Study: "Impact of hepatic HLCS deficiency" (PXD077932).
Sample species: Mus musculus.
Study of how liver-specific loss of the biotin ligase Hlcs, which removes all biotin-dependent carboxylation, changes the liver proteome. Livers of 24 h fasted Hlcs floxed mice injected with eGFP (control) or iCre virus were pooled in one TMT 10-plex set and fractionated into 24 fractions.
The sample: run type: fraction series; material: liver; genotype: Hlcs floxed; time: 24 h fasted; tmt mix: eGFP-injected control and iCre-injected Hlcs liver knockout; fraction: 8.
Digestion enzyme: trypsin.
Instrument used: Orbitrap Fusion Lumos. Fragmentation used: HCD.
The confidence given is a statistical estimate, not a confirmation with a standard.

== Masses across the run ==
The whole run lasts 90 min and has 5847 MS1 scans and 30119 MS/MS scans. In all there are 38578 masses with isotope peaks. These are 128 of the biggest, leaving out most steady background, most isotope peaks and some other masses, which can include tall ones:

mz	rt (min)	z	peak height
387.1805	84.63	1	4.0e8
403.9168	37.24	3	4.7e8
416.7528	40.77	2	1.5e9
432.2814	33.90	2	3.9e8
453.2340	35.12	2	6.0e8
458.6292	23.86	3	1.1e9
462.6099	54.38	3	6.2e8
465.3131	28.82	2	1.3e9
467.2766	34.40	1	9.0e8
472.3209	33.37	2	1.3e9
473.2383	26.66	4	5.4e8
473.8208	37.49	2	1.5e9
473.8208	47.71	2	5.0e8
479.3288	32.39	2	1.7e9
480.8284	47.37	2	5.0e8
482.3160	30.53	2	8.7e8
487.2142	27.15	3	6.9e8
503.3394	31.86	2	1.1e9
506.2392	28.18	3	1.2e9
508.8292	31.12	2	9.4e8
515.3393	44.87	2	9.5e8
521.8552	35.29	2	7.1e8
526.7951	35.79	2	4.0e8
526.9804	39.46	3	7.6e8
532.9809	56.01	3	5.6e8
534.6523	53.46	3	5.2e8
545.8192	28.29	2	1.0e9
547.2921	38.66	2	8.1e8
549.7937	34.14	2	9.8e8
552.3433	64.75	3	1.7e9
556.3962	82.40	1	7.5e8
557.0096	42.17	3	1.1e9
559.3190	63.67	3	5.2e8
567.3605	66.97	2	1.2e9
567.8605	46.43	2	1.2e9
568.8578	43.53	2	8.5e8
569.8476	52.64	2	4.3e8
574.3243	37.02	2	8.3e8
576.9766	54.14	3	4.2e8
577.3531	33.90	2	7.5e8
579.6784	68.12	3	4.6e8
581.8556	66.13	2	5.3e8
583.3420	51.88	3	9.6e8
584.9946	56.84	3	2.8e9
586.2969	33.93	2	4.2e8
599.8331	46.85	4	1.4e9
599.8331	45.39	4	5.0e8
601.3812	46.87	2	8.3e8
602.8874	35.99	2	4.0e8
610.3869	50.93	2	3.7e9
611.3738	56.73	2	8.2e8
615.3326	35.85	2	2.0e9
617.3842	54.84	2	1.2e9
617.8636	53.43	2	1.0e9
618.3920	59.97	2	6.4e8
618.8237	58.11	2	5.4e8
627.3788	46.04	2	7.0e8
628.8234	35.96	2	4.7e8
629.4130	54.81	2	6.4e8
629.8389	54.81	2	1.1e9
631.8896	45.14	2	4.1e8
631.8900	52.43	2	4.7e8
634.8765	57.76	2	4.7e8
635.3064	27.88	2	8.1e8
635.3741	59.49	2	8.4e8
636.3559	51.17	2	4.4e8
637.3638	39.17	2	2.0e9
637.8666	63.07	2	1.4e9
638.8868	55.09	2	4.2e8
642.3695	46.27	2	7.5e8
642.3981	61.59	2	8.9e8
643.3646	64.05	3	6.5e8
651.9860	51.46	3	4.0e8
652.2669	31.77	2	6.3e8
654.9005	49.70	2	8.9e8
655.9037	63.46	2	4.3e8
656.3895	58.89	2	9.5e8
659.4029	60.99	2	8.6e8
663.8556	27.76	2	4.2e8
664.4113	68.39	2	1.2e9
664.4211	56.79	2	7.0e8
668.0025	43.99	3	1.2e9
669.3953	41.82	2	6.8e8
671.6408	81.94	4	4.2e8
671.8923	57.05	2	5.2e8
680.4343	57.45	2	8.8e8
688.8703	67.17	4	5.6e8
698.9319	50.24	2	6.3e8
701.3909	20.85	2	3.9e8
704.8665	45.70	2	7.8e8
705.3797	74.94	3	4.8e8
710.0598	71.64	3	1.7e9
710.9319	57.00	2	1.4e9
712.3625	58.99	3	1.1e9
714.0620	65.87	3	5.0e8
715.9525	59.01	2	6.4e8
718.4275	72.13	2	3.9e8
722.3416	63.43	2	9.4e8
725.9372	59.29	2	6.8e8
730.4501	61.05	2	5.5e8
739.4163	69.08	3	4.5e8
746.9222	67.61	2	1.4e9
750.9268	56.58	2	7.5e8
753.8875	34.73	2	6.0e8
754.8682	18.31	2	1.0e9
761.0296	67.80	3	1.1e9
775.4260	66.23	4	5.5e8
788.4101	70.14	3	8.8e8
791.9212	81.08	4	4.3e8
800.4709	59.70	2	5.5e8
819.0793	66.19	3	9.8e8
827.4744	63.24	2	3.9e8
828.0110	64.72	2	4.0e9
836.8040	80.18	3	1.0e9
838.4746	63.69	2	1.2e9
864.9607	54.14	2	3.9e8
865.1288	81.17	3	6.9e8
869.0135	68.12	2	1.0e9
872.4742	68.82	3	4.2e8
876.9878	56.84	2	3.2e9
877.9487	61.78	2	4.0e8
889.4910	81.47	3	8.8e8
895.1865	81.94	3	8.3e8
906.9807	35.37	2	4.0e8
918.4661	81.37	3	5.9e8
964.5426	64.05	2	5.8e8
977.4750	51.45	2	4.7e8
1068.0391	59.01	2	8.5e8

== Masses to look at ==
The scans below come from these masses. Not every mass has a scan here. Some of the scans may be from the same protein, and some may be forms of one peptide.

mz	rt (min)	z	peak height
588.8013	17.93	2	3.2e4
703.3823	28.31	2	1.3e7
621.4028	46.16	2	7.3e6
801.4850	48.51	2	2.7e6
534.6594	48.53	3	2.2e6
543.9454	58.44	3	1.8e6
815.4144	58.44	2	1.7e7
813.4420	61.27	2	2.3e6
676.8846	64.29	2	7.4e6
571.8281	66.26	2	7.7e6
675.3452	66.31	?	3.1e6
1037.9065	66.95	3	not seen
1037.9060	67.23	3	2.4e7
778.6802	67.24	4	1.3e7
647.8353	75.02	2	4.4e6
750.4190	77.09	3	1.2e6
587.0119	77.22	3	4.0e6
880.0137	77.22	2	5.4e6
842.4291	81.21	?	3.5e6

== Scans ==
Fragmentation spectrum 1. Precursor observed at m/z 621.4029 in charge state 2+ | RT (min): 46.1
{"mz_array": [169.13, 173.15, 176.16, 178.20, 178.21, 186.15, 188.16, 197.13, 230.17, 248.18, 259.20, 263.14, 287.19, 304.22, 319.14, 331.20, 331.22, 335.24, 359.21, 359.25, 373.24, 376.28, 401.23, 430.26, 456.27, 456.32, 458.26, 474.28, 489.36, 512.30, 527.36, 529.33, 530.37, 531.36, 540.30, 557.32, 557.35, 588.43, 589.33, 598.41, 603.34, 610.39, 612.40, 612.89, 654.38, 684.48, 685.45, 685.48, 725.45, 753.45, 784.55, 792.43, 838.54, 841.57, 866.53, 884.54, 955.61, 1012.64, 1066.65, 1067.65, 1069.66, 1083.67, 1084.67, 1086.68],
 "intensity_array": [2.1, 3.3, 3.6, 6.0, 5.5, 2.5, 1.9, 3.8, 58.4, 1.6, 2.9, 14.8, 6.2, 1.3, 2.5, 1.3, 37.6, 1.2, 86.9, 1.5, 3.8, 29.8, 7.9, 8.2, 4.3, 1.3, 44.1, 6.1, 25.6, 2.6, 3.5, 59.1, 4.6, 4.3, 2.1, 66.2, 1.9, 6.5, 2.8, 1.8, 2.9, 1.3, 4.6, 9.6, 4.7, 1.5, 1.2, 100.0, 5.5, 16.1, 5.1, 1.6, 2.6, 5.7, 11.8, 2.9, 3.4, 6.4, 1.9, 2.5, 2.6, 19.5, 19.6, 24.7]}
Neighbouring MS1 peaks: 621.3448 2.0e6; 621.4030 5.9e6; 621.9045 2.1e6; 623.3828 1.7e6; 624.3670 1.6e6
Match: [+229.1629]-GNGVPVLK[+229.1629] [99%]
From: Complement component C8 beta chain (C8b, Q8BH35)
Matched peaks: 169.13 -> int. VP-CO | 197.13 -> int. VP | 230.17 -> tag ion | 259.20 -> a1 | 287.19 -> b1 | 359.25 -> y1-NH3 | 373.24 -> a2 | 376.28 -> y1 | 401.23 -> b2 | 430.26 -> a3 | 458.26 -> b3 | 489.36 -> y2 | 529.33 -> a4 | 540.30 -> b4-NH3 | 557.32 -> b4 | 588.43 -> y3 | 612.40 -> precursor-H2O++ | 612.89 -> precursor-NH3++ | 654.38 -> b5 | 685.48 -> y4 | 725.45 -> a6 | 753.45 -> b6 | 784.55 -> y5 | 838.54 -> a7 | 841.57 -> y6 | 866.53 -> b7 | 955.61 -> y7

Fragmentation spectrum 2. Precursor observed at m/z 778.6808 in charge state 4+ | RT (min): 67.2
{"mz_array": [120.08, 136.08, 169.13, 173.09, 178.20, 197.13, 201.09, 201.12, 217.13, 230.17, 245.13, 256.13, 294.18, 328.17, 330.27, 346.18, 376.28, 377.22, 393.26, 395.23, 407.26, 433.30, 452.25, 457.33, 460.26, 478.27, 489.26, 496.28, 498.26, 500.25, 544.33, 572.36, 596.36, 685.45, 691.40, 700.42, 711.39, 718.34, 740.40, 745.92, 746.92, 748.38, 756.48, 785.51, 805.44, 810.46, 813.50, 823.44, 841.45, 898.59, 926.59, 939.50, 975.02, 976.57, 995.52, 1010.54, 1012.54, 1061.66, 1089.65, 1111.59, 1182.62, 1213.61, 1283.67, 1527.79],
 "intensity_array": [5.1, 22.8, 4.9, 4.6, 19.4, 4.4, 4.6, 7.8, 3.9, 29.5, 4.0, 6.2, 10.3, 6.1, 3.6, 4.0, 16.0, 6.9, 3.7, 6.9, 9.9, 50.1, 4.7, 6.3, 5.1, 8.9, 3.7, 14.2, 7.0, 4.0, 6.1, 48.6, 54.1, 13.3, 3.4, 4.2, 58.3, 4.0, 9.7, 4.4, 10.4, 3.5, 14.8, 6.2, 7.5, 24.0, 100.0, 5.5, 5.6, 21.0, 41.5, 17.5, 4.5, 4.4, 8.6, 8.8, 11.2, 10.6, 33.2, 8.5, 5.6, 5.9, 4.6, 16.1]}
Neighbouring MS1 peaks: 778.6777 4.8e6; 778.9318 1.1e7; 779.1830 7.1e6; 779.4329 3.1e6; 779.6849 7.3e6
Match: K[+229.1629]VDIAGIYPPVTTPFTATAEVDYGK[+229.1629] [99%]
From: 4-hydroxy-2-oxoglutarate aldolase, mitochondrial (Hoga1, Q9DCU9)
Matched peaks: 120.08 -> imm. F | 136.08 -> imm. Y | 169.13 -> int. PV-CO | 173.09 -> int. TA | 197.13 -> int. PV | 201.09 -> int. AE | 201.12 -> int. VT | 217.13 -> int. PF-CO | 230.17 -> tag ion | 245.13 -> int. PF | 294.18 -> int. PPV | 328.17 -> int. TPF-H2O | 330.27 -> a1 | 346.18 -> int. TPF | 376.28 -> y1 | 395.23 -> int. PPVT | 407.26 -> b6++ | 433.30 -> y2 | 457.33 -> b2 | 496.28 -> int. PPVTT | 572.36 -> b3 | 596.36 -> y3 | 685.45 -> b4 | 711.39 -> y4 | 756.48 -> b5 | 785.51 -> a6 | 810.46 -> y5 | 813.50 -> b6 | 898.59 -> a7 | 926.59 -> b7 | 939.50 -> y6 | 1010.54 -> y7 | 1061.66 -> a8 | 1089.65 -> b8 | 1111.59 -> y8 | 1182.62 -> y9 | 1283.67 -> y10 | 1527.79 -> y12

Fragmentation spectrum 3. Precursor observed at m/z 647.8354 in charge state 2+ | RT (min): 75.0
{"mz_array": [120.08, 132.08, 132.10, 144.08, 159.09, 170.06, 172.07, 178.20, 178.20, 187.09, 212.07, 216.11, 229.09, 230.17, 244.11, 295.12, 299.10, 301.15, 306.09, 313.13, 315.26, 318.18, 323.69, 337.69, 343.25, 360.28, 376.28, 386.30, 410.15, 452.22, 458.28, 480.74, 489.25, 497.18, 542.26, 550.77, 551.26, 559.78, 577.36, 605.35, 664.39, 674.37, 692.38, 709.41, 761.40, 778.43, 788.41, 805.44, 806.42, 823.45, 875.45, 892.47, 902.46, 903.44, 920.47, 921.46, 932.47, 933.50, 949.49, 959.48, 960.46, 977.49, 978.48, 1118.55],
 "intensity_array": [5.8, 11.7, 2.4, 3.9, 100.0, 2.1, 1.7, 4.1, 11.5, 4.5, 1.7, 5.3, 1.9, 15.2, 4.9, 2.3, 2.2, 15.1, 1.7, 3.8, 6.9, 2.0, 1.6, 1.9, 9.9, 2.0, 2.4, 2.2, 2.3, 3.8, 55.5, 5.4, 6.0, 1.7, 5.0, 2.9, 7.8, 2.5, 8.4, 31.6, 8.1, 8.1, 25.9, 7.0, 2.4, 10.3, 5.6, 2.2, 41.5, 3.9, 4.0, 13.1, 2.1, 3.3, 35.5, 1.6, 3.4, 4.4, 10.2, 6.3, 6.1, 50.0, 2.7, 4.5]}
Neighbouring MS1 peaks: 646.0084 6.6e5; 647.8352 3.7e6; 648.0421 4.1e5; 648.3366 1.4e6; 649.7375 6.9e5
Match: [+229.1629]-LDFSNNGWL [99%]
From: 4-hydroxy-2-oxoglutarate aldolase, mitochondrial (Hoga1, Q9DCU9)
Matched peaks: 120.08 -> imm. F | 132.10 -> y1 | 159.09 -> imm. W | 172.07 -> int. NG | 216.11 -> int. GW-CO | 229.09 -> int. NN | 230.17 -> tag ion | 244.11 -> int. GW | 315.26 -> a1 | 318.18 -> y2 | 343.25 -> b1 | 458.28 -> b2 | 489.25 -> y4 | 577.36 -> a3 | 605.35 -> b3 | 664.39 -> a4 | 674.37 -> b4-H2O | 692.38 -> b4 | 778.43 -> a5 | 788.41 -> b5-H2O | 806.42 -> b5 | 892.47 -> a6 | 902.46 -> b6-H2O | 903.44 -> b6-NH3 | 920.47 -> b6 | 949.49 -> a7 | 959.48 -> b7-H2O | 960.46 -> b7-NH3 | 977.49 -> b7

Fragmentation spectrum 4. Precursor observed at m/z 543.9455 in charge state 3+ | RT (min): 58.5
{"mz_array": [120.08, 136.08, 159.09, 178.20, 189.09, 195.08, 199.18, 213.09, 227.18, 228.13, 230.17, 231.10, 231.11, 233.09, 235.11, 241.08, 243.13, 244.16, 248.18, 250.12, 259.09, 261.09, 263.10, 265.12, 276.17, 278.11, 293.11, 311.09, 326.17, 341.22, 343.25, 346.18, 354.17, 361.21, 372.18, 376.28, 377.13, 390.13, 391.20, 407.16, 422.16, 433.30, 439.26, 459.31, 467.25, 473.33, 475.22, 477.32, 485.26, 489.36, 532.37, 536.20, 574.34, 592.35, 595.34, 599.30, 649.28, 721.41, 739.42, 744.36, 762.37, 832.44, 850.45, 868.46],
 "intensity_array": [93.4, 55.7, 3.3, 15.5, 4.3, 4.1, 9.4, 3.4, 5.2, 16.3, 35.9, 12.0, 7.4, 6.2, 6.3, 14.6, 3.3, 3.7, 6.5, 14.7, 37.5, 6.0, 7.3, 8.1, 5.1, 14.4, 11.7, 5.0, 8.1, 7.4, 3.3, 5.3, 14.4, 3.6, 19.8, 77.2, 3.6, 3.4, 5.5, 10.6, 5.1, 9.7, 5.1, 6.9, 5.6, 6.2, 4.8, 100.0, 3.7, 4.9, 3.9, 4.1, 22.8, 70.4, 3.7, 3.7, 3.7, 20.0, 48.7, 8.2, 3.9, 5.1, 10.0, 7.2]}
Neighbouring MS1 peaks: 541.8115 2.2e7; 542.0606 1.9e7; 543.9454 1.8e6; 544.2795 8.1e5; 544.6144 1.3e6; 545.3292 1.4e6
Match: EEIINYEFDTK[+229.1629] [99%]
From: Signal peptide peptidase (Hm13, Q9D8V0)
Matched peaks: 120.08 -> imm. F | 136.08 -> imm. Y | 199.18 -> int. II-CO | 227.18 -> int. II | 228.13 -> int. IN | 230.17 -> tag ion | 231.10 -> a2 | 235.11 -> int. FD-CO | 241.08 -> b2-H2O | 243.13 -> int. EI | 250.12 -> int. NY-CO | 259.09 -> b2 | 263.10 -> int. FD | 265.12 -> int. YE-CO | 278.11 -> int. NY | 293.11 -> int. YE | 341.22 -> int. IIN | 354.17 -> b3-H2O | 361.21 -> y4-H2O++ | 372.18 -> b3 | 376.28 -> y1 | 391.20 -> int. INY | 407.16 -> int. NYE | 459.31 -> y2-H2O | 467.25 -> b4-H2O | 477.32 -> y2 | 485.26 -> b4 | 574.34 -> y3-H2O | 592.35 -> y3 | 599.30 -> b5 | 721.41 -> y4-H2O | 739.42 -> y4 | 744.36 -> b6-H2O | 762.37 -> b6 | 850.45 -> y5-H2O | 868.46 -> y5

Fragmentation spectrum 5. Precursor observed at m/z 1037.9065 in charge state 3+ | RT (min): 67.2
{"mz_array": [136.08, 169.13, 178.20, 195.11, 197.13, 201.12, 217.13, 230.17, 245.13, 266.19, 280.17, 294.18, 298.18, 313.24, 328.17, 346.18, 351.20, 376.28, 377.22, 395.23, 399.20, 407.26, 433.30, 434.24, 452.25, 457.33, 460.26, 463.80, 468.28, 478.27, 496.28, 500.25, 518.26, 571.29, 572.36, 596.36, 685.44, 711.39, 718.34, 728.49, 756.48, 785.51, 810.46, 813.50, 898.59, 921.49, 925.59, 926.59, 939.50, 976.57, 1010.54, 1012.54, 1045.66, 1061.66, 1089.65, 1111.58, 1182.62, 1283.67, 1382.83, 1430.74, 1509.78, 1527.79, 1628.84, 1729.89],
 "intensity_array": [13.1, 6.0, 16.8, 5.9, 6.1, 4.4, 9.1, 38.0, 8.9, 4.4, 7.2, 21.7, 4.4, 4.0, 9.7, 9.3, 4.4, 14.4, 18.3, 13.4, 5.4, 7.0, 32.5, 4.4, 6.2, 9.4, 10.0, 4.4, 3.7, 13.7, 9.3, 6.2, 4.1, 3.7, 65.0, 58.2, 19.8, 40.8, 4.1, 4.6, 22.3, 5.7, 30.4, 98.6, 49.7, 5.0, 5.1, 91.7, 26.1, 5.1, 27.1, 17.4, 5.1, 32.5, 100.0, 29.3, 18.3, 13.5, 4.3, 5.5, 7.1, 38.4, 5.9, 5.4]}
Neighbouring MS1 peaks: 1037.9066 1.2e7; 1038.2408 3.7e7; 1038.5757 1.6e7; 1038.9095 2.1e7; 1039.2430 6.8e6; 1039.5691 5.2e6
The same neutral mass as scan 2, in a different charge state and at about the same time. Recurring here: that scan's y4, y5, y6, y7, y8, y9, y10 and y12.
Match: K[+229.1629]VDIAGIYPPVTTPFTATAEVDYGK[+229.1629] [98%]
From: 4-hydroxy-2-oxoglutarate aldolase, mitochondrial (Hoga1, Q9DCU9)
Matched peaks: 136.08 -> imm. Y | 169.13 -> int. PV-CO | 195.11 -> int. PP | 197.13 -> int. PV | 201.12 -> int. VT | 217.13 -> int. PF-CO | 230.17 -> tag ion | 245.13 -> int. PF | 280.17 -> int. PVT-H2O | 294.18 -> int. PPV | 298.18 -> int. PVT | 328.17 -> int. TPF-H2O | 346.18 -> int. TPF | 376.28 -> y1 | 395.23 -> int. PPVT | 407.26 -> b6++ | 433.30 -> y2 | 457.33 -> b2 | 463.80 -> b7++ | 496.28 -> int. PPVTT | 518.26 -> int. PFTAT | 572.36 -> b3 | 596.36 -> y3 | 685.44 -> b4 | 711.39 -> y4 | 728.49 -> a5 | 756.48 -> b5 | 785.51 -> a6 | 810.46 -> y5 | 813.50 -> b6 | 898.59 -> a7 | 921.49 -> y6-H2O | 926.59 -> b7 | 939.50 -> y6 | 1010.54 -> y7 | 1061.66 -> a8 | 1089.65 -> b8 | 1111.58 -> y8 | 1182.62 -> y9 | 1283.67 -> y10 | 1382.83 -> b11 | 1430.74 -> y11 | 1509.78 -> y12-H2O | 1527.79 -> y12 | 1628.84 -> y13 | 1729.89 -> y14

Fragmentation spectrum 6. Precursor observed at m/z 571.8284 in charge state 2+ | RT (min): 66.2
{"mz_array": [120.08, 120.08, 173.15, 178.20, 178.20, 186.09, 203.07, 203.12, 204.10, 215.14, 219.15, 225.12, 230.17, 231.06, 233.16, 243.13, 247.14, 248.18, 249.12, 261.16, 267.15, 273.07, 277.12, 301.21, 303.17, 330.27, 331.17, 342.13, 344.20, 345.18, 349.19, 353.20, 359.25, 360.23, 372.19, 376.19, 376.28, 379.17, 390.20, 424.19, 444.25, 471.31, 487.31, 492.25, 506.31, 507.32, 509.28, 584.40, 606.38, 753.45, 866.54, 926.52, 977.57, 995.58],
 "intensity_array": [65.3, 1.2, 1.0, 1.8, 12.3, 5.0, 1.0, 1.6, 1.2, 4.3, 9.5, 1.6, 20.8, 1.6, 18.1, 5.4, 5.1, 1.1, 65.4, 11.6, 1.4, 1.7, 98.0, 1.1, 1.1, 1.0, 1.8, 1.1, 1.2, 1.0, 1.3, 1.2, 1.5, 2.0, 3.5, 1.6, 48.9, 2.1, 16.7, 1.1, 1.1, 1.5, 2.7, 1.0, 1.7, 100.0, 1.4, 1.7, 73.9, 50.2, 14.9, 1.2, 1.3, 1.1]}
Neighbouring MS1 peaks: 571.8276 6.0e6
Match: FELFVMK[+229.1629] [99%]
From: Lysine--tRNA ligase (Kars1, Q99MN1)
Matched peaks: 120.08 -> imm. F | 215.14 -> int. EL-CO | 219.15 -> int. FV-CO | 225.12 -> int. EL-H2O | 230.17 -> tag ion | 233.16 -> int. LF-CO | 243.13 -> int. EL | 247.14 -> int. FV | 249.12 -> a2 | 261.16 -> int. LF | 277.12 -> b2 | 359.25 -> y1-NH3 | 360.23 -> int. LFV | 372.19 -> b3-H2O | 376.28 -> y1 | 390.20 -> b3 | 507.32 -> y2 | 606.38 -> y3 | 753.45 -> y4 | 866.54 -> y5 | 977.57 -> y6-H2O | 995.58 -> y6

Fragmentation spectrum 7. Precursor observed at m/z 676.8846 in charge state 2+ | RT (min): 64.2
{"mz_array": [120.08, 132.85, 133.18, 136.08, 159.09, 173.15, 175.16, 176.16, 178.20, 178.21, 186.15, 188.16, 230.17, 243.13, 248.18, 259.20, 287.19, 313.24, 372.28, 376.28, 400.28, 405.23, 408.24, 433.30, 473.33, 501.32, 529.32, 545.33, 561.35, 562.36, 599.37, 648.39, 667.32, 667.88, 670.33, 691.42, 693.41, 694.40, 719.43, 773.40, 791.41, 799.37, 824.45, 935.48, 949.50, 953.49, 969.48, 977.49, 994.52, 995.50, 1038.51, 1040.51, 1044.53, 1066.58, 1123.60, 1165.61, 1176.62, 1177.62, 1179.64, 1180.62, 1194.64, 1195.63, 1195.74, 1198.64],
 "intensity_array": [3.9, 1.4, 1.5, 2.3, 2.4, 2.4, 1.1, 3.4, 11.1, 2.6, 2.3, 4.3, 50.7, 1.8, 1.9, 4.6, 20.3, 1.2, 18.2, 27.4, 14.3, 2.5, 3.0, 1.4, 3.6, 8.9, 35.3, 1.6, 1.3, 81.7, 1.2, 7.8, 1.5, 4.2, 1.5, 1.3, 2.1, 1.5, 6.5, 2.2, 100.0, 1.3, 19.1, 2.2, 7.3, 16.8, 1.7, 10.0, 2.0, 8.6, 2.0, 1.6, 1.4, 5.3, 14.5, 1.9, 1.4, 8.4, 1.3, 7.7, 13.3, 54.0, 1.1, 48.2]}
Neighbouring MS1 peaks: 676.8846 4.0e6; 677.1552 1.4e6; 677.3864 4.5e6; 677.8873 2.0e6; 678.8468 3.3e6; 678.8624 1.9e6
Match: [+229.1629]-GIEFDWK[+229.1629] [95%]
From: BOS complex subunit TMEM147 (Tmem147, Q9CQG6)
Matched peaks: 120.08 -> imm. F | 159.09 -> imm. W | 230.17 -> tag ion | 243.13 -> int. IE | 259.20 -> a1 | 287.19 -> b1 | 372.28 -> a2 | 376.28 -> y1 | 400.28 -> b2 | 501.32 -> a3 | 529.32 -> b3 | 545.33 -> y2-NH3 | 562.36 -> y2 | 667.88 -> precursor-H2O++ | 773.40 -> b5-H2O | 791.41 -> b5 | 824.45 -> y4 | 935.48 -> y5-H2O | 949.50 -> a6 | 953.49 -> y5 | 977.49 -> b6 | 1066.58 -> y6

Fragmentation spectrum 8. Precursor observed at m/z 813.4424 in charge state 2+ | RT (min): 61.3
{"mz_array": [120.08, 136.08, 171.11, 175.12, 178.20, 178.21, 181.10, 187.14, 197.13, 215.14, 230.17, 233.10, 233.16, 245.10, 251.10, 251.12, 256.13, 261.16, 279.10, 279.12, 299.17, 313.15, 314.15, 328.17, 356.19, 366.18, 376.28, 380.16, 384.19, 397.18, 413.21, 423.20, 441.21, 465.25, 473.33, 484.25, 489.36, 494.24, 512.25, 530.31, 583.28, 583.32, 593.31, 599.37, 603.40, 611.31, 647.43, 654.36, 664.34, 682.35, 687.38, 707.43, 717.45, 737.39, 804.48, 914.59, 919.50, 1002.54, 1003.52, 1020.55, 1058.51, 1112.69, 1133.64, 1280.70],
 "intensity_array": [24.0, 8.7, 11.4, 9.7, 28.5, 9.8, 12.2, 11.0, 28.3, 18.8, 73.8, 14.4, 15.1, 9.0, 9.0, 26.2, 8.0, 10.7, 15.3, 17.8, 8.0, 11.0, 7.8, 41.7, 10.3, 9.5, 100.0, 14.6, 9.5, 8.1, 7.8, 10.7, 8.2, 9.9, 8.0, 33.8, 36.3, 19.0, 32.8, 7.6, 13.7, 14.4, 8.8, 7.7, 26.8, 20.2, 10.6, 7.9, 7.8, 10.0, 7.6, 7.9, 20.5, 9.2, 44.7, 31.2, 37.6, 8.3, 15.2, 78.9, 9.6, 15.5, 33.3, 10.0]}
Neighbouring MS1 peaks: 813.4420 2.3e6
Match: LTMFLTDSNNIK[+229.1629] [99%]
From: Lysine--tRNA ligase (Kars1, Q99MN1)
Matched peaks: 120.08 -> imm. F | 187.14 -> a2 | 197.13 -> b2-H2O | 215.14 -> b2 | 230.17 -> tag ion | 233.10 -> int. TM | 233.16 -> int. FL-CO | 251.12 -> int. MF-CO | 261.16 -> int. FL | 279.12 -> int. MF | 328.17 -> b3-H2O | 376.28 -> y1 | 380.16 -> int. TMF | 489.36 -> y2 | 603.40 -> y3 | 717.45 -> y4 | 804.48 -> y5 | 919.50 -> y6 | 1002.54 -> y7-H2O | 1003.52 -> y7-NH3 | 1020.55 -> y7 | 1133.64 -> y8 | 1280.70 -> y9

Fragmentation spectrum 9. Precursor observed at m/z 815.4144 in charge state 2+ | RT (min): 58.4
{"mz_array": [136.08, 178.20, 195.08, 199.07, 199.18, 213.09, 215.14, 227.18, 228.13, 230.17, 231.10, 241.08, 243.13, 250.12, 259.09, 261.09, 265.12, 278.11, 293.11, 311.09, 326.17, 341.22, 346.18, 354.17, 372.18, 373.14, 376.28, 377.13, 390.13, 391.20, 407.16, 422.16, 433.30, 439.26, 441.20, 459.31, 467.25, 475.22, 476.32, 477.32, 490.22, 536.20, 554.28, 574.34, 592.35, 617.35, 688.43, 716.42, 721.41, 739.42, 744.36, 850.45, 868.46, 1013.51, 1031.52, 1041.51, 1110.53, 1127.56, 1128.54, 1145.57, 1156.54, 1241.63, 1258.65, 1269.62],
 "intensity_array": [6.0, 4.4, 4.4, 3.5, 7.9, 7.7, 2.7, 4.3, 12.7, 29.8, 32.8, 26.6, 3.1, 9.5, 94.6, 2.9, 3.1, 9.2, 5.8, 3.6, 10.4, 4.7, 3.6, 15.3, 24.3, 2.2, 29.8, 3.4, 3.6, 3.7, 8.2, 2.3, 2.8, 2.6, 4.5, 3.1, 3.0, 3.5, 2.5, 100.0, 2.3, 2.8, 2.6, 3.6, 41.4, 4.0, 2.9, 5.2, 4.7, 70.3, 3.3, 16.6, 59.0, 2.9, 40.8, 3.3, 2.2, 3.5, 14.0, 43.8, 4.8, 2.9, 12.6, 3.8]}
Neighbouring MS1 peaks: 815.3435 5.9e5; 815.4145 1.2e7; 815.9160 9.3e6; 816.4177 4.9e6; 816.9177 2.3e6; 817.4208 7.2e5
The same neutral mass as scan 4, at another charge and at about the same time. Shared peaks include scan 4's b2, b3, y1, y2, y3, y4 and y5.
Match: EEIINYEFDTK[+229.1629] [99%]
From: Signal peptide peptidase (Hm13, Q9D8V0)
Matched peaks: 136.08 -> imm. Y | 199.18 -> int. II-CO | 215.14 -> int. EI-CO | 227.18 -> int. II | 228.13 -> int. IN | 230.17 -> tag ion | 231.10 -> a2 | 241.08 -> b2-H2O | 243.13 -> int. EI | 250.12 -> int. NY-CO | 259.09 -> b2 | 265.12 -> int. YE-CO | 278.11 -> int. NY | 293.11 -> int. YE | 341.22 -> int. IIN | 354.17 -> b3-H2O | 372.18 -> b3 | 376.28 -> y1 | 391.20 -> int. INY | 407.16 -> int. NYE | 459.31 -> y2-H2O | 467.25 -> b4-H2O | 477.32 -> y2 | 574.34 -> y3-H2O | 592.35 -> y3 | 721.41 -> y4-H2O | 739.42 -> y4 | 744.36 -> b6-H2O | 850.45 -> y5-H2O | 868.46 -> y5 | 1013.51 -> y6-H2O | 1031.52 -> y6 | 1127.56 -> y7-H2O | 1128.54 -> y7-NH3 | 1145.57 -> y7 | 1241.63 -> y8-NH3 | 1258.65 -> y8

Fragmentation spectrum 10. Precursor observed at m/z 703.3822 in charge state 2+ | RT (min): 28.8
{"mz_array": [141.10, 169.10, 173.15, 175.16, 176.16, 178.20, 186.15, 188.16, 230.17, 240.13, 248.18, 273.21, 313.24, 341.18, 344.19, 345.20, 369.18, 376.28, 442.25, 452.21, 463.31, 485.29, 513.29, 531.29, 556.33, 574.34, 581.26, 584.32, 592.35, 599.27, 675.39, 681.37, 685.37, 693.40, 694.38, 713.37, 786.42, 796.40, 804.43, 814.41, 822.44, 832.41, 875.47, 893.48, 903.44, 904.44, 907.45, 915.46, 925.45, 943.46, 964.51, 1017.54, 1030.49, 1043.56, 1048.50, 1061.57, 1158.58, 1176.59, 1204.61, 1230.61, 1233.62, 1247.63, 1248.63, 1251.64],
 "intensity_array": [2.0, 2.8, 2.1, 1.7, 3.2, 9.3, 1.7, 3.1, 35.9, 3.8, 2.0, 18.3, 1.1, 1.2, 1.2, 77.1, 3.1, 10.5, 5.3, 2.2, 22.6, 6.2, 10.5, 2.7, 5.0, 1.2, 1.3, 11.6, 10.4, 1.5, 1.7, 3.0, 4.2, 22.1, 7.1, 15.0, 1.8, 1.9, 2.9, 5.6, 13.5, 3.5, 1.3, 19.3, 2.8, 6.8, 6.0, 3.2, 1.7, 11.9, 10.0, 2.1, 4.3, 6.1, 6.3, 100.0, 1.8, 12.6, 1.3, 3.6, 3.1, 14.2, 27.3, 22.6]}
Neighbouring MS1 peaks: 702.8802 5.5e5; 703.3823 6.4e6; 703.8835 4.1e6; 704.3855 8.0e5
Match: [+229.1629]-DPAAETESK[+229.1629] [99%]
From: Signal peptide peptidase (Hm13, Q9D8V0)
Matched peaks: 141.10 -> int. PA-CO | 169.10 -> int. PA | 230.17 -> tag ion | 240.13 -> int. PAA | 345.20 -> b1 | 369.18 -> int. PAAE | 376.28 -> y1 | 442.25 -> b2 | 463.31 -> y2 | 485.29 -> a3 | 513.29 -> b3 | 531.29 -> y8++ | 556.33 -> a4 | 574.34 -> y3-H2O | 584.32 -> b4 | 592.35 -> y3 | 599.27 -> int. PAAETE | 675.39 -> y4-H2O | 685.37 -> a5 | 693.40 -> y4 | 694.38 -> precursor-H2O++ | 713.37 -> b5 | 786.42 -> a6 | 796.40 -> b6-H2O | 804.43 -> y5-H2O | 814.41 -> b6 | 822.44 -> y5 | 875.47 -> y6-H2O | 893.48 -> y6 | 915.46 -> a7 | 925.45 -> b7-H2O | 943.46 -> b7 | 964.51 -> y7 | 1030.49 -> b8 | 1043.56 -> y8-H2O | 1061.57 -> y8

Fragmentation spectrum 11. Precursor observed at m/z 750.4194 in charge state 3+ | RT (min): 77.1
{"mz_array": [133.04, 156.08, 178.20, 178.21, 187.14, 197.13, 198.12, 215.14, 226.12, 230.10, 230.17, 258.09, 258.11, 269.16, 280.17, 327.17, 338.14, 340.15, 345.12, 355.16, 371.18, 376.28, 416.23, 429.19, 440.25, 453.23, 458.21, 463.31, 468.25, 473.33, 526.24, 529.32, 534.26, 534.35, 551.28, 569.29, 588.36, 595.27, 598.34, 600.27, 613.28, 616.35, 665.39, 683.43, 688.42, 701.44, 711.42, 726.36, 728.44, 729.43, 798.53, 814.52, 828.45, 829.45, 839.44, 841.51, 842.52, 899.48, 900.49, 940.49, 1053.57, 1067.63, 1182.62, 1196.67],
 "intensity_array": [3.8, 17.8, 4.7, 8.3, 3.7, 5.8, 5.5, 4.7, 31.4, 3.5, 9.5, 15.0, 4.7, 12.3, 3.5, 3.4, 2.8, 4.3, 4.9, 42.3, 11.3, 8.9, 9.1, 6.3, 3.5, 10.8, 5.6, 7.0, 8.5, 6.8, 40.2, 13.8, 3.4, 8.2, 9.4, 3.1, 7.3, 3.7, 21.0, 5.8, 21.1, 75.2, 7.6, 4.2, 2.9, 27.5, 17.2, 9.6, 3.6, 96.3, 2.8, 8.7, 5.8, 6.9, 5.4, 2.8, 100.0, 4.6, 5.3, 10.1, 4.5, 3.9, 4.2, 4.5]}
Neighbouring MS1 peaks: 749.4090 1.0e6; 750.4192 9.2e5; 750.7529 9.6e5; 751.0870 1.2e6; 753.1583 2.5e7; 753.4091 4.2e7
Match: [+229.1629]-GELSIIPQEITLLSPC[+57.0215]LH [99%]
From: Lysine--tRNA ligase (Kars1, Q99MN1)
Matched peaks: 133.04 -> imm. C(cam) | 156.08 -> y1 | 187.14 -> int. IT-CO | 197.13 -> int. IT-H2O | 198.12 -> int. PQ-CO | 215.14 -> int. IT | 226.12 -> int. PQ | 230.10 -> int. PC[+57.0215]-CO | 230.17 -> tag ion | 258.09 -> int. PC[+57.0215] | 258.11 -> int. QE | 269.16 -> y2 | 345.12 -> int. SPC[+57.0215] | 355.16 -> int. PQE | 371.18 -> int. PC[+57.0215]L | 416.23 -> b2 | 429.19 -> y3 | 458.21 -> int. LSPC[+57.0215] | 468.25 -> int. IPQE | 526.24 -> y4 | 529.32 -> b3 | 569.29 -> int. PQEIT | 588.36 -> a4 | 595.27 -> y5-H2O | 598.34 -> b4-H2O | 613.28 -> y5 | 616.35 -> b4 | 701.44 -> a5 | 711.42 -> b5-H2O | 726.36 -> y6 | 729.43 -> b5 | 814.52 -> a6 | 839.44 -> y7 | 842.52 -> b6 | 940.49 -> y8 | 1053.57 -> y9 | 1067.63 -> b8 | 1182.62 -> y10 | 1196.67 -> b9

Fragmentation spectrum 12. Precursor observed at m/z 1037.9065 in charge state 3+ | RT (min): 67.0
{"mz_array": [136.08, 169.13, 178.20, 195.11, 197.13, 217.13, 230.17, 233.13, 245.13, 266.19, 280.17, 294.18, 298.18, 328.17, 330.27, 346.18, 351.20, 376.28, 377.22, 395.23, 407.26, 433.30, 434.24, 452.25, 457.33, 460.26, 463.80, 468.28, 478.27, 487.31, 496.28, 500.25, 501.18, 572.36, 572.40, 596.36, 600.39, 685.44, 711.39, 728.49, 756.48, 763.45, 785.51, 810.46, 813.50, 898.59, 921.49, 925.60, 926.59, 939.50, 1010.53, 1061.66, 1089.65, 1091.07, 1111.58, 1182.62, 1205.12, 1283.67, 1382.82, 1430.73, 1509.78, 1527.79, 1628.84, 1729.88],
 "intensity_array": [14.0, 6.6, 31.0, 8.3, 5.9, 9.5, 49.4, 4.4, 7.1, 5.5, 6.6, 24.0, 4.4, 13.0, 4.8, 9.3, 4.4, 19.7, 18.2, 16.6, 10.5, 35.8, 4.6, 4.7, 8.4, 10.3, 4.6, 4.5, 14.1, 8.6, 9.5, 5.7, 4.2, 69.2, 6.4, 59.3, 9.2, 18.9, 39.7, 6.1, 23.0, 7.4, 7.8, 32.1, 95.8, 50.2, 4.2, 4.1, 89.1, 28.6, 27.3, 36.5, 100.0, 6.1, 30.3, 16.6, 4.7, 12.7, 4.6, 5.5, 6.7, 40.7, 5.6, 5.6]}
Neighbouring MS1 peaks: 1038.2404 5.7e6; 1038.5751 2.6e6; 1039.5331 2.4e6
The same precursor as scan 5 and at about the same time. Shared peaks include scan 5's y7, y8, y9, y10, y11, y12, y13 and y14.
Match: K[+229.1629]VDIAGIYPPVTTPFTATAEVDYGK[+229.1629] [95%]
From: 4-hydroxy-2-oxoglutarate aldolase, mitochondrial (Hoga1, Q9DCU9)
Matched peaks: 136.08 -> imm. Y | 169.13 -> int. PV-CO | 195.11 -> int. PP | 197.13 -> int. PV | 217.13 -> int. PF-CO | 230.17 -> tag ion | 245.13 -> int. PF | 280.17 -> int. PVT-H2O | 294.18 -> int. PPV | 298.18 -> int. PVT | 328.17 -> int. TPF-H2O | 330.27 -> a1 | 346.18 -> int. TPF | 376.28 -> y1 | 395.23 -> int. PPVT | 407.26 -> b6++ | 433.30 -> y2 | 457.33 -> b2 | 463.80 -> b7++ | 496.28 -> int. PPVTT | 572.36 -> b3 | 596.36 -> y3 | 685.44 -> b4 | 711.39 -> y4 | 728.49 -> a5 | 756.48 -> b5 | 785.51 -> a6 | 810.46 -> y5 | 813.50 -> b6 | 898.59 -> a7 | 921.49 -> y6-H2O | 926.59 -> b7 | 939.50 -> y6 | 1010.53 -> y7 | 1061.66 -> a8 | 1089.65 -> b8 | 1111.58 -> y8 | 1182.62 -> y9 | 1205.12 -> y21-H2O++ | 1283.67 -> y10 | 1382.82 -> b11 | 1430.73 -> y11 | 1509.78 -> y12-H2O | 1527.79 -> y12 | 1628.84 -> y13 | 1729.88 -> y14

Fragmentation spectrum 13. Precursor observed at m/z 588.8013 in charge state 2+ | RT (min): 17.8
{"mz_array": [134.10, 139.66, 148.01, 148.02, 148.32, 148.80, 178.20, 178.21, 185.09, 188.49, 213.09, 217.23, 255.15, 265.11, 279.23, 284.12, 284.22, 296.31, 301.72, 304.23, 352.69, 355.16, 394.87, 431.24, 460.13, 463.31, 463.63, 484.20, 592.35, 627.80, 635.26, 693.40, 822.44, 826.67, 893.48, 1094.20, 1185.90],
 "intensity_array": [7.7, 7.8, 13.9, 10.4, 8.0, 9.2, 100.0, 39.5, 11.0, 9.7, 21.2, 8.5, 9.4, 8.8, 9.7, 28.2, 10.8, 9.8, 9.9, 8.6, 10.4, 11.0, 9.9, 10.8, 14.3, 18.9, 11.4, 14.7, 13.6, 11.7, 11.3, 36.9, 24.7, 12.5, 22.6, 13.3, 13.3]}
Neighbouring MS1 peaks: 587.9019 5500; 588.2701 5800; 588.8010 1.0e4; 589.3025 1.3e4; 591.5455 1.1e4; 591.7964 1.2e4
Against scan 10, this peptide measures about 229.16 Da lighter. Shared peaks include that scan's y2, y3, y4, y5 and y6. Shifted by that mass: that scan's b2 to 213.09, b3 to 284.12, b4 to 355.16, b5 to 484.20.
Match: DPAAETESK[+229.1629] [99%]
From: Signal peptide peptidase (Hm13, Q9D8V0)
Matched peaks: 185.09 -> a2 | 213.09 -> b2 | 284.12 -> b3 | 355.16 -> b4 | 463.31 -> y2 | 484.20 -> b5 | 592.35 -> y3 | 693.40 -> y4 | 822.44 -> y5 | 893.48 -> y6

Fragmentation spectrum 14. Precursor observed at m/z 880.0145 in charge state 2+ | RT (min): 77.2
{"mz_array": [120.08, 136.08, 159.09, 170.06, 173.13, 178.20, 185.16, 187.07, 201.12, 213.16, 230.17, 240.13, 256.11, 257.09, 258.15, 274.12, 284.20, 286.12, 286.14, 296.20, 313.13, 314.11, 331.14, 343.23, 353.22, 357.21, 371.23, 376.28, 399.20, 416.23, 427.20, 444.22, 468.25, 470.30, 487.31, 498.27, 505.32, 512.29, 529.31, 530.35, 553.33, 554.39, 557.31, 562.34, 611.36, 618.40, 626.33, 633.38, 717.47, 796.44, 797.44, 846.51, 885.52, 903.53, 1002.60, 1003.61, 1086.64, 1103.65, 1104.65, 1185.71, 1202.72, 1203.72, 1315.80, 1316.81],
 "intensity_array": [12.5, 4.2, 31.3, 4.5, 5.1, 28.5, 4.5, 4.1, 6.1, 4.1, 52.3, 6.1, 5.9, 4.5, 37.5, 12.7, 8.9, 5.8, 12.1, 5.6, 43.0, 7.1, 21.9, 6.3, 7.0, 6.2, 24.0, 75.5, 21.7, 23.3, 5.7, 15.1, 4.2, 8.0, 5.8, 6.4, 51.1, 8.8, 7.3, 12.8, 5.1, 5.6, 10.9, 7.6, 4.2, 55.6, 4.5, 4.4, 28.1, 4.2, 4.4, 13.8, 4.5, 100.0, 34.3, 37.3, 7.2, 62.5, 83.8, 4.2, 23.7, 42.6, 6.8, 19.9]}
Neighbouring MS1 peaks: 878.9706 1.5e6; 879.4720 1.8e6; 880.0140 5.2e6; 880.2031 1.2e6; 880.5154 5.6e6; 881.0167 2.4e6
Match: WSGLLVTVGEVLEK[+229.1629] [99%]
From: Protein PRRC1 (Prrc1, Q3UPH1)
Matched peaks: 159.09 -> imm. W | 173.13 -> int. VT-CO | 185.16 -> int. LV-CO | 187.07 -> int. GE | 201.12 -> int. VT | 213.16 -> int. LV | 230.17 -> tag ion | 240.13 -> int. SGL-H2O | 256.11 -> b2-H2O | 258.15 -> int. SGL | 274.12 -> b2 | 284.20 -> int. GLL | 286.14 -> int. VGE | 313.13 -> b3-H2O | 331.14 -> b3 | 357.21 -> int. VTVG | 371.23 -> int. SGLL | 376.28 -> y1 | 416.23 -> a4 | 444.22 -> b4 | 487.31 -> y2-H2O | 505.32 -> y2 | 529.31 -> a5 | 557.31 -> b5 | 618.40 -> y3 | 717.47 -> y4 | 846.51 -> y5 | 885.52 -> y6-H2O | 903.53 -> y6 | 1002.60 -> y7 | 1003.61 -> y7 13C | 1103.65 -> y8 | 1104.65 -> y8 13C | 1202.72 -> y9 | 1315.80 -> y10

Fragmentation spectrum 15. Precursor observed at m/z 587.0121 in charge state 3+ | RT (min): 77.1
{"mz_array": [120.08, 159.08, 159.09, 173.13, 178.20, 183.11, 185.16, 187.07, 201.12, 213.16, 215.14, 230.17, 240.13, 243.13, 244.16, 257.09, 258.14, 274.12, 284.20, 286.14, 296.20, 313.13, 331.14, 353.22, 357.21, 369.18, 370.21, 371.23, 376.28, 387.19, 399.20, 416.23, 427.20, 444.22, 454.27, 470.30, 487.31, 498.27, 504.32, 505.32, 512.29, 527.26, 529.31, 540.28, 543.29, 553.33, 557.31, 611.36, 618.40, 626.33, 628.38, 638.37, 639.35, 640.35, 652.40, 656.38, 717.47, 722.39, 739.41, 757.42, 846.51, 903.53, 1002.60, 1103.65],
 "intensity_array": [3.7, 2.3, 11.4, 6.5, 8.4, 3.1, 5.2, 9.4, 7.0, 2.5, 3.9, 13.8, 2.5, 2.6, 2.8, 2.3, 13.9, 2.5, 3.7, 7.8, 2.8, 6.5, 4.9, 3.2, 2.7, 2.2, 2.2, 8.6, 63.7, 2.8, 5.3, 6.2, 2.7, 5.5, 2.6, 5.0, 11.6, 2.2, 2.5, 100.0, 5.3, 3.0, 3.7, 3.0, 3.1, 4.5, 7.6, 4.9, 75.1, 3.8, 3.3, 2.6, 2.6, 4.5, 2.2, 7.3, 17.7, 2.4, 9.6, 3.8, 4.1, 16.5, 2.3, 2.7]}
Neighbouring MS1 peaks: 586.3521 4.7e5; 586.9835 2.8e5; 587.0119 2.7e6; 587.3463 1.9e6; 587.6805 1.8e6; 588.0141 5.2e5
The same neutral mass as scan 14, at another charge and at about the same time. The peaks in common include scan 14's y1, y2, y3, y4, y5, y6, y7 and y8.
Match: WSGLLVTVGEVLEK[+229.1629] [99%]
From: Protein PRRC1 (Prrc1, Q3UPH1)
Matched peaks: 159.08 -> int. GE-CO | 159.09 -> imm. W | 173.13 -> int. VT-CO | 183.11 -> int. VT-H2O | 185.16 -> int. LV-CO | 187.07 -> int. GE | 201.12 -> int. VT | 213.16 -> int. LV | 215.14 -> int. LE-CO | 230.17 -> tag ion | 240.13 -> int. SGL-H2O | 243.13 -> int. LE | 244.16 -> y2-H2O++ | 258.14 -> int. SGL | 274.12 -> b2 | 284.20 -> int. GLL | 286.14 -> int. VGE | 313.13 -> b3-H2O | 331.14 -> b3 | 357.21 -> int. VTVG | 371.23 -> int. SGLL | 376.28 -> y1 | 387.19 -> int. TVGE | 416.23 -> a4 | 444.22 -> b4 | 487.31 -> y2-H2O | 505.32 -> y2 | 529.31 -> a5 | 557.31 -> b5 | 618.40 -> y3 | 628.38 -> a6 | 638.37 -> b6-H2O | 656.38 -> b6 | 717.47 -> y4 | 739.41 -> b7-H2O | 757.42 -> b7 | 846.51 -> y5 | 903.53 -> y6 | 1002.60 -> y7 | 1103.65 -> y8

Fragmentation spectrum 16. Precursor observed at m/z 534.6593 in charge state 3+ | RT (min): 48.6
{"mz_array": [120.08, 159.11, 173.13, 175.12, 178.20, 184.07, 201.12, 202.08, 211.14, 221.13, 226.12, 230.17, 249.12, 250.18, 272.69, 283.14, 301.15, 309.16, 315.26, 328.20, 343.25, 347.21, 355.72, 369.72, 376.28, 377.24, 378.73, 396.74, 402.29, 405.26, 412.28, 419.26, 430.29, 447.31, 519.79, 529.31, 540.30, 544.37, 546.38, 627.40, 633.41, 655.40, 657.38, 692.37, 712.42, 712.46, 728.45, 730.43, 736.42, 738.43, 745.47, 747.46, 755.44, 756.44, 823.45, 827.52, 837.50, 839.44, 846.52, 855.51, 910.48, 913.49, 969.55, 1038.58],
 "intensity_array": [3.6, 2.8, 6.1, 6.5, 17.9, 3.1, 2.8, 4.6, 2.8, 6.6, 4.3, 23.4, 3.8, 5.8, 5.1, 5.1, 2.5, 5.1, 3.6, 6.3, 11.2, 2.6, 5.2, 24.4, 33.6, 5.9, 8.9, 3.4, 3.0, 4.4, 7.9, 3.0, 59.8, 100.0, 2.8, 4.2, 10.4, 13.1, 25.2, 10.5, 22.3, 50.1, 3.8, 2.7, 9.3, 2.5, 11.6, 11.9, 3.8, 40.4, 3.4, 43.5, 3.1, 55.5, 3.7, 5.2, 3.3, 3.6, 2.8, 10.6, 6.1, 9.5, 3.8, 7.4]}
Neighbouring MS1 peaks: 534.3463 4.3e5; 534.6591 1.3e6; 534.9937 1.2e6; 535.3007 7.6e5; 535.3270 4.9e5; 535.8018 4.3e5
Match: [+229.1629]-LSPQTVNSVAK[+229.1629] [99%]
From: Sorcin (Sri, Q6P069)
Matched peaks: 173.13 -> int. TV-CO | 184.07 -> int. NS-H2O | 201.12 -> int. TV | 202.08 -> int. NS | 226.12 -> int. PQ | 230.17 -> tag ion | 283.14 -> int. VNS-H2O | 301.15 -> int. VNS | 315.26 -> a1 | 343.25 -> b1 | 376.28 -> y1 | 402.29 -> a2 | 412.28 -> b2-H2O | 430.29 -> b2 | 447.31 -> y2 | 529.31 -> y8-H2O++ | 546.38 -> y3 | 627.40 -> a4 | 633.41 -> y4 | 655.40 -> b4 | 728.45 -> a5 | 730.43 -> y5-NH3 | 738.43 -> b5-H2O | 747.46 -> y5 | 756.44 -> b5 | 827.52 -> a6 | 837.50 -> b6-H2O | 846.52 -> y6 | 855.51 -> b6 | 969.55 -> b7 | 1038.58 -> b8-H2O

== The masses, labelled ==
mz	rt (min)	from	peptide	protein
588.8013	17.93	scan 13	DPAAETESK[+229.1629]	Hm13
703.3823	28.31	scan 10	[+229.1629]-DPAAETESK[+229.1629]	Hm13
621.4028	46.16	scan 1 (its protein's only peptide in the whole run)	[+229.1629]-GNGVPVLK[+229.1629]	C8b (rests on one peptide)
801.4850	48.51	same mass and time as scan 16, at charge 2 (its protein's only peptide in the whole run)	[+229.1629]-LSPQTVNSVAK[+229.1629]	Sri (rests on one peptide)
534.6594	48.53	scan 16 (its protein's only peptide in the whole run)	[+229.1629]-LSPQTVNSVAK[+229.1629]	Sri (rests on one peptide)
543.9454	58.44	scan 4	EEIINYEFDTK[+229.1629]	Hm13
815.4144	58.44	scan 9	EEIINYEFDTK[+229.1629]	Hm13
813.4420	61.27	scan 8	LTMFLTDSNNIK[+229.1629]	Kars1
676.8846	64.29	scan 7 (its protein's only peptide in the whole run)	[+229.1629]-GIEFDWK[+229.1629]	Tmem147 (rests on one peptide)
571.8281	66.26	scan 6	FELFVMK[+229.1629]	Kars1
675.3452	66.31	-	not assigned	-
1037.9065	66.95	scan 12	K[+229.1629]VDIAGIYPPVTTPFTATAEVDYGK[+229.1629]	Hoga1
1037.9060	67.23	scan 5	K[+229.1629]VDIAGIYPPVTTPFTATAEVDYGK[+229.1629]	Hoga1
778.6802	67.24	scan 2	K[+229.1629]VDIAGIYPPVTTPFTATAEVDYGK[+229.1629]	Hoga1
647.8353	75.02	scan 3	[+229.1629]-LDFSNNGWL	Hoga1
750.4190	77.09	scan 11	[+229.1629]-GELSIIPQEITLLSPC[+57.0215]LH	Kars1
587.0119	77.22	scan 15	WSGLLVTVGEVLEK[+229.1629]	Prrc1
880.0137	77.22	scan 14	WSGLLVTVGEVLEK[+229.1629]	Prrc1
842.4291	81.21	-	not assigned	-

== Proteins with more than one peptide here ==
- Scans 2, 3, 5 and 12: 2 peptides of 4-hydroxy-2-oxoglutarate aldolase, mitochondrial (Hoga1, Q9DCU9). These scans cover residues 26-50 and 313-321 of its 321 residues.
- Scans 4, 9, 10 and 13: 2 peptides of Signal peptide peptidase (Hm13, Q9D8V0). These scans cover residues 151-161 and 353-361 of its 378 residues.
- Scans 6, 8 and 11: 3 peptides of Lysine--tRNA ligase (Kars1, Q99MN1). These scans cover residues 192-209, 484-490 and 552-563 of its 595 residues.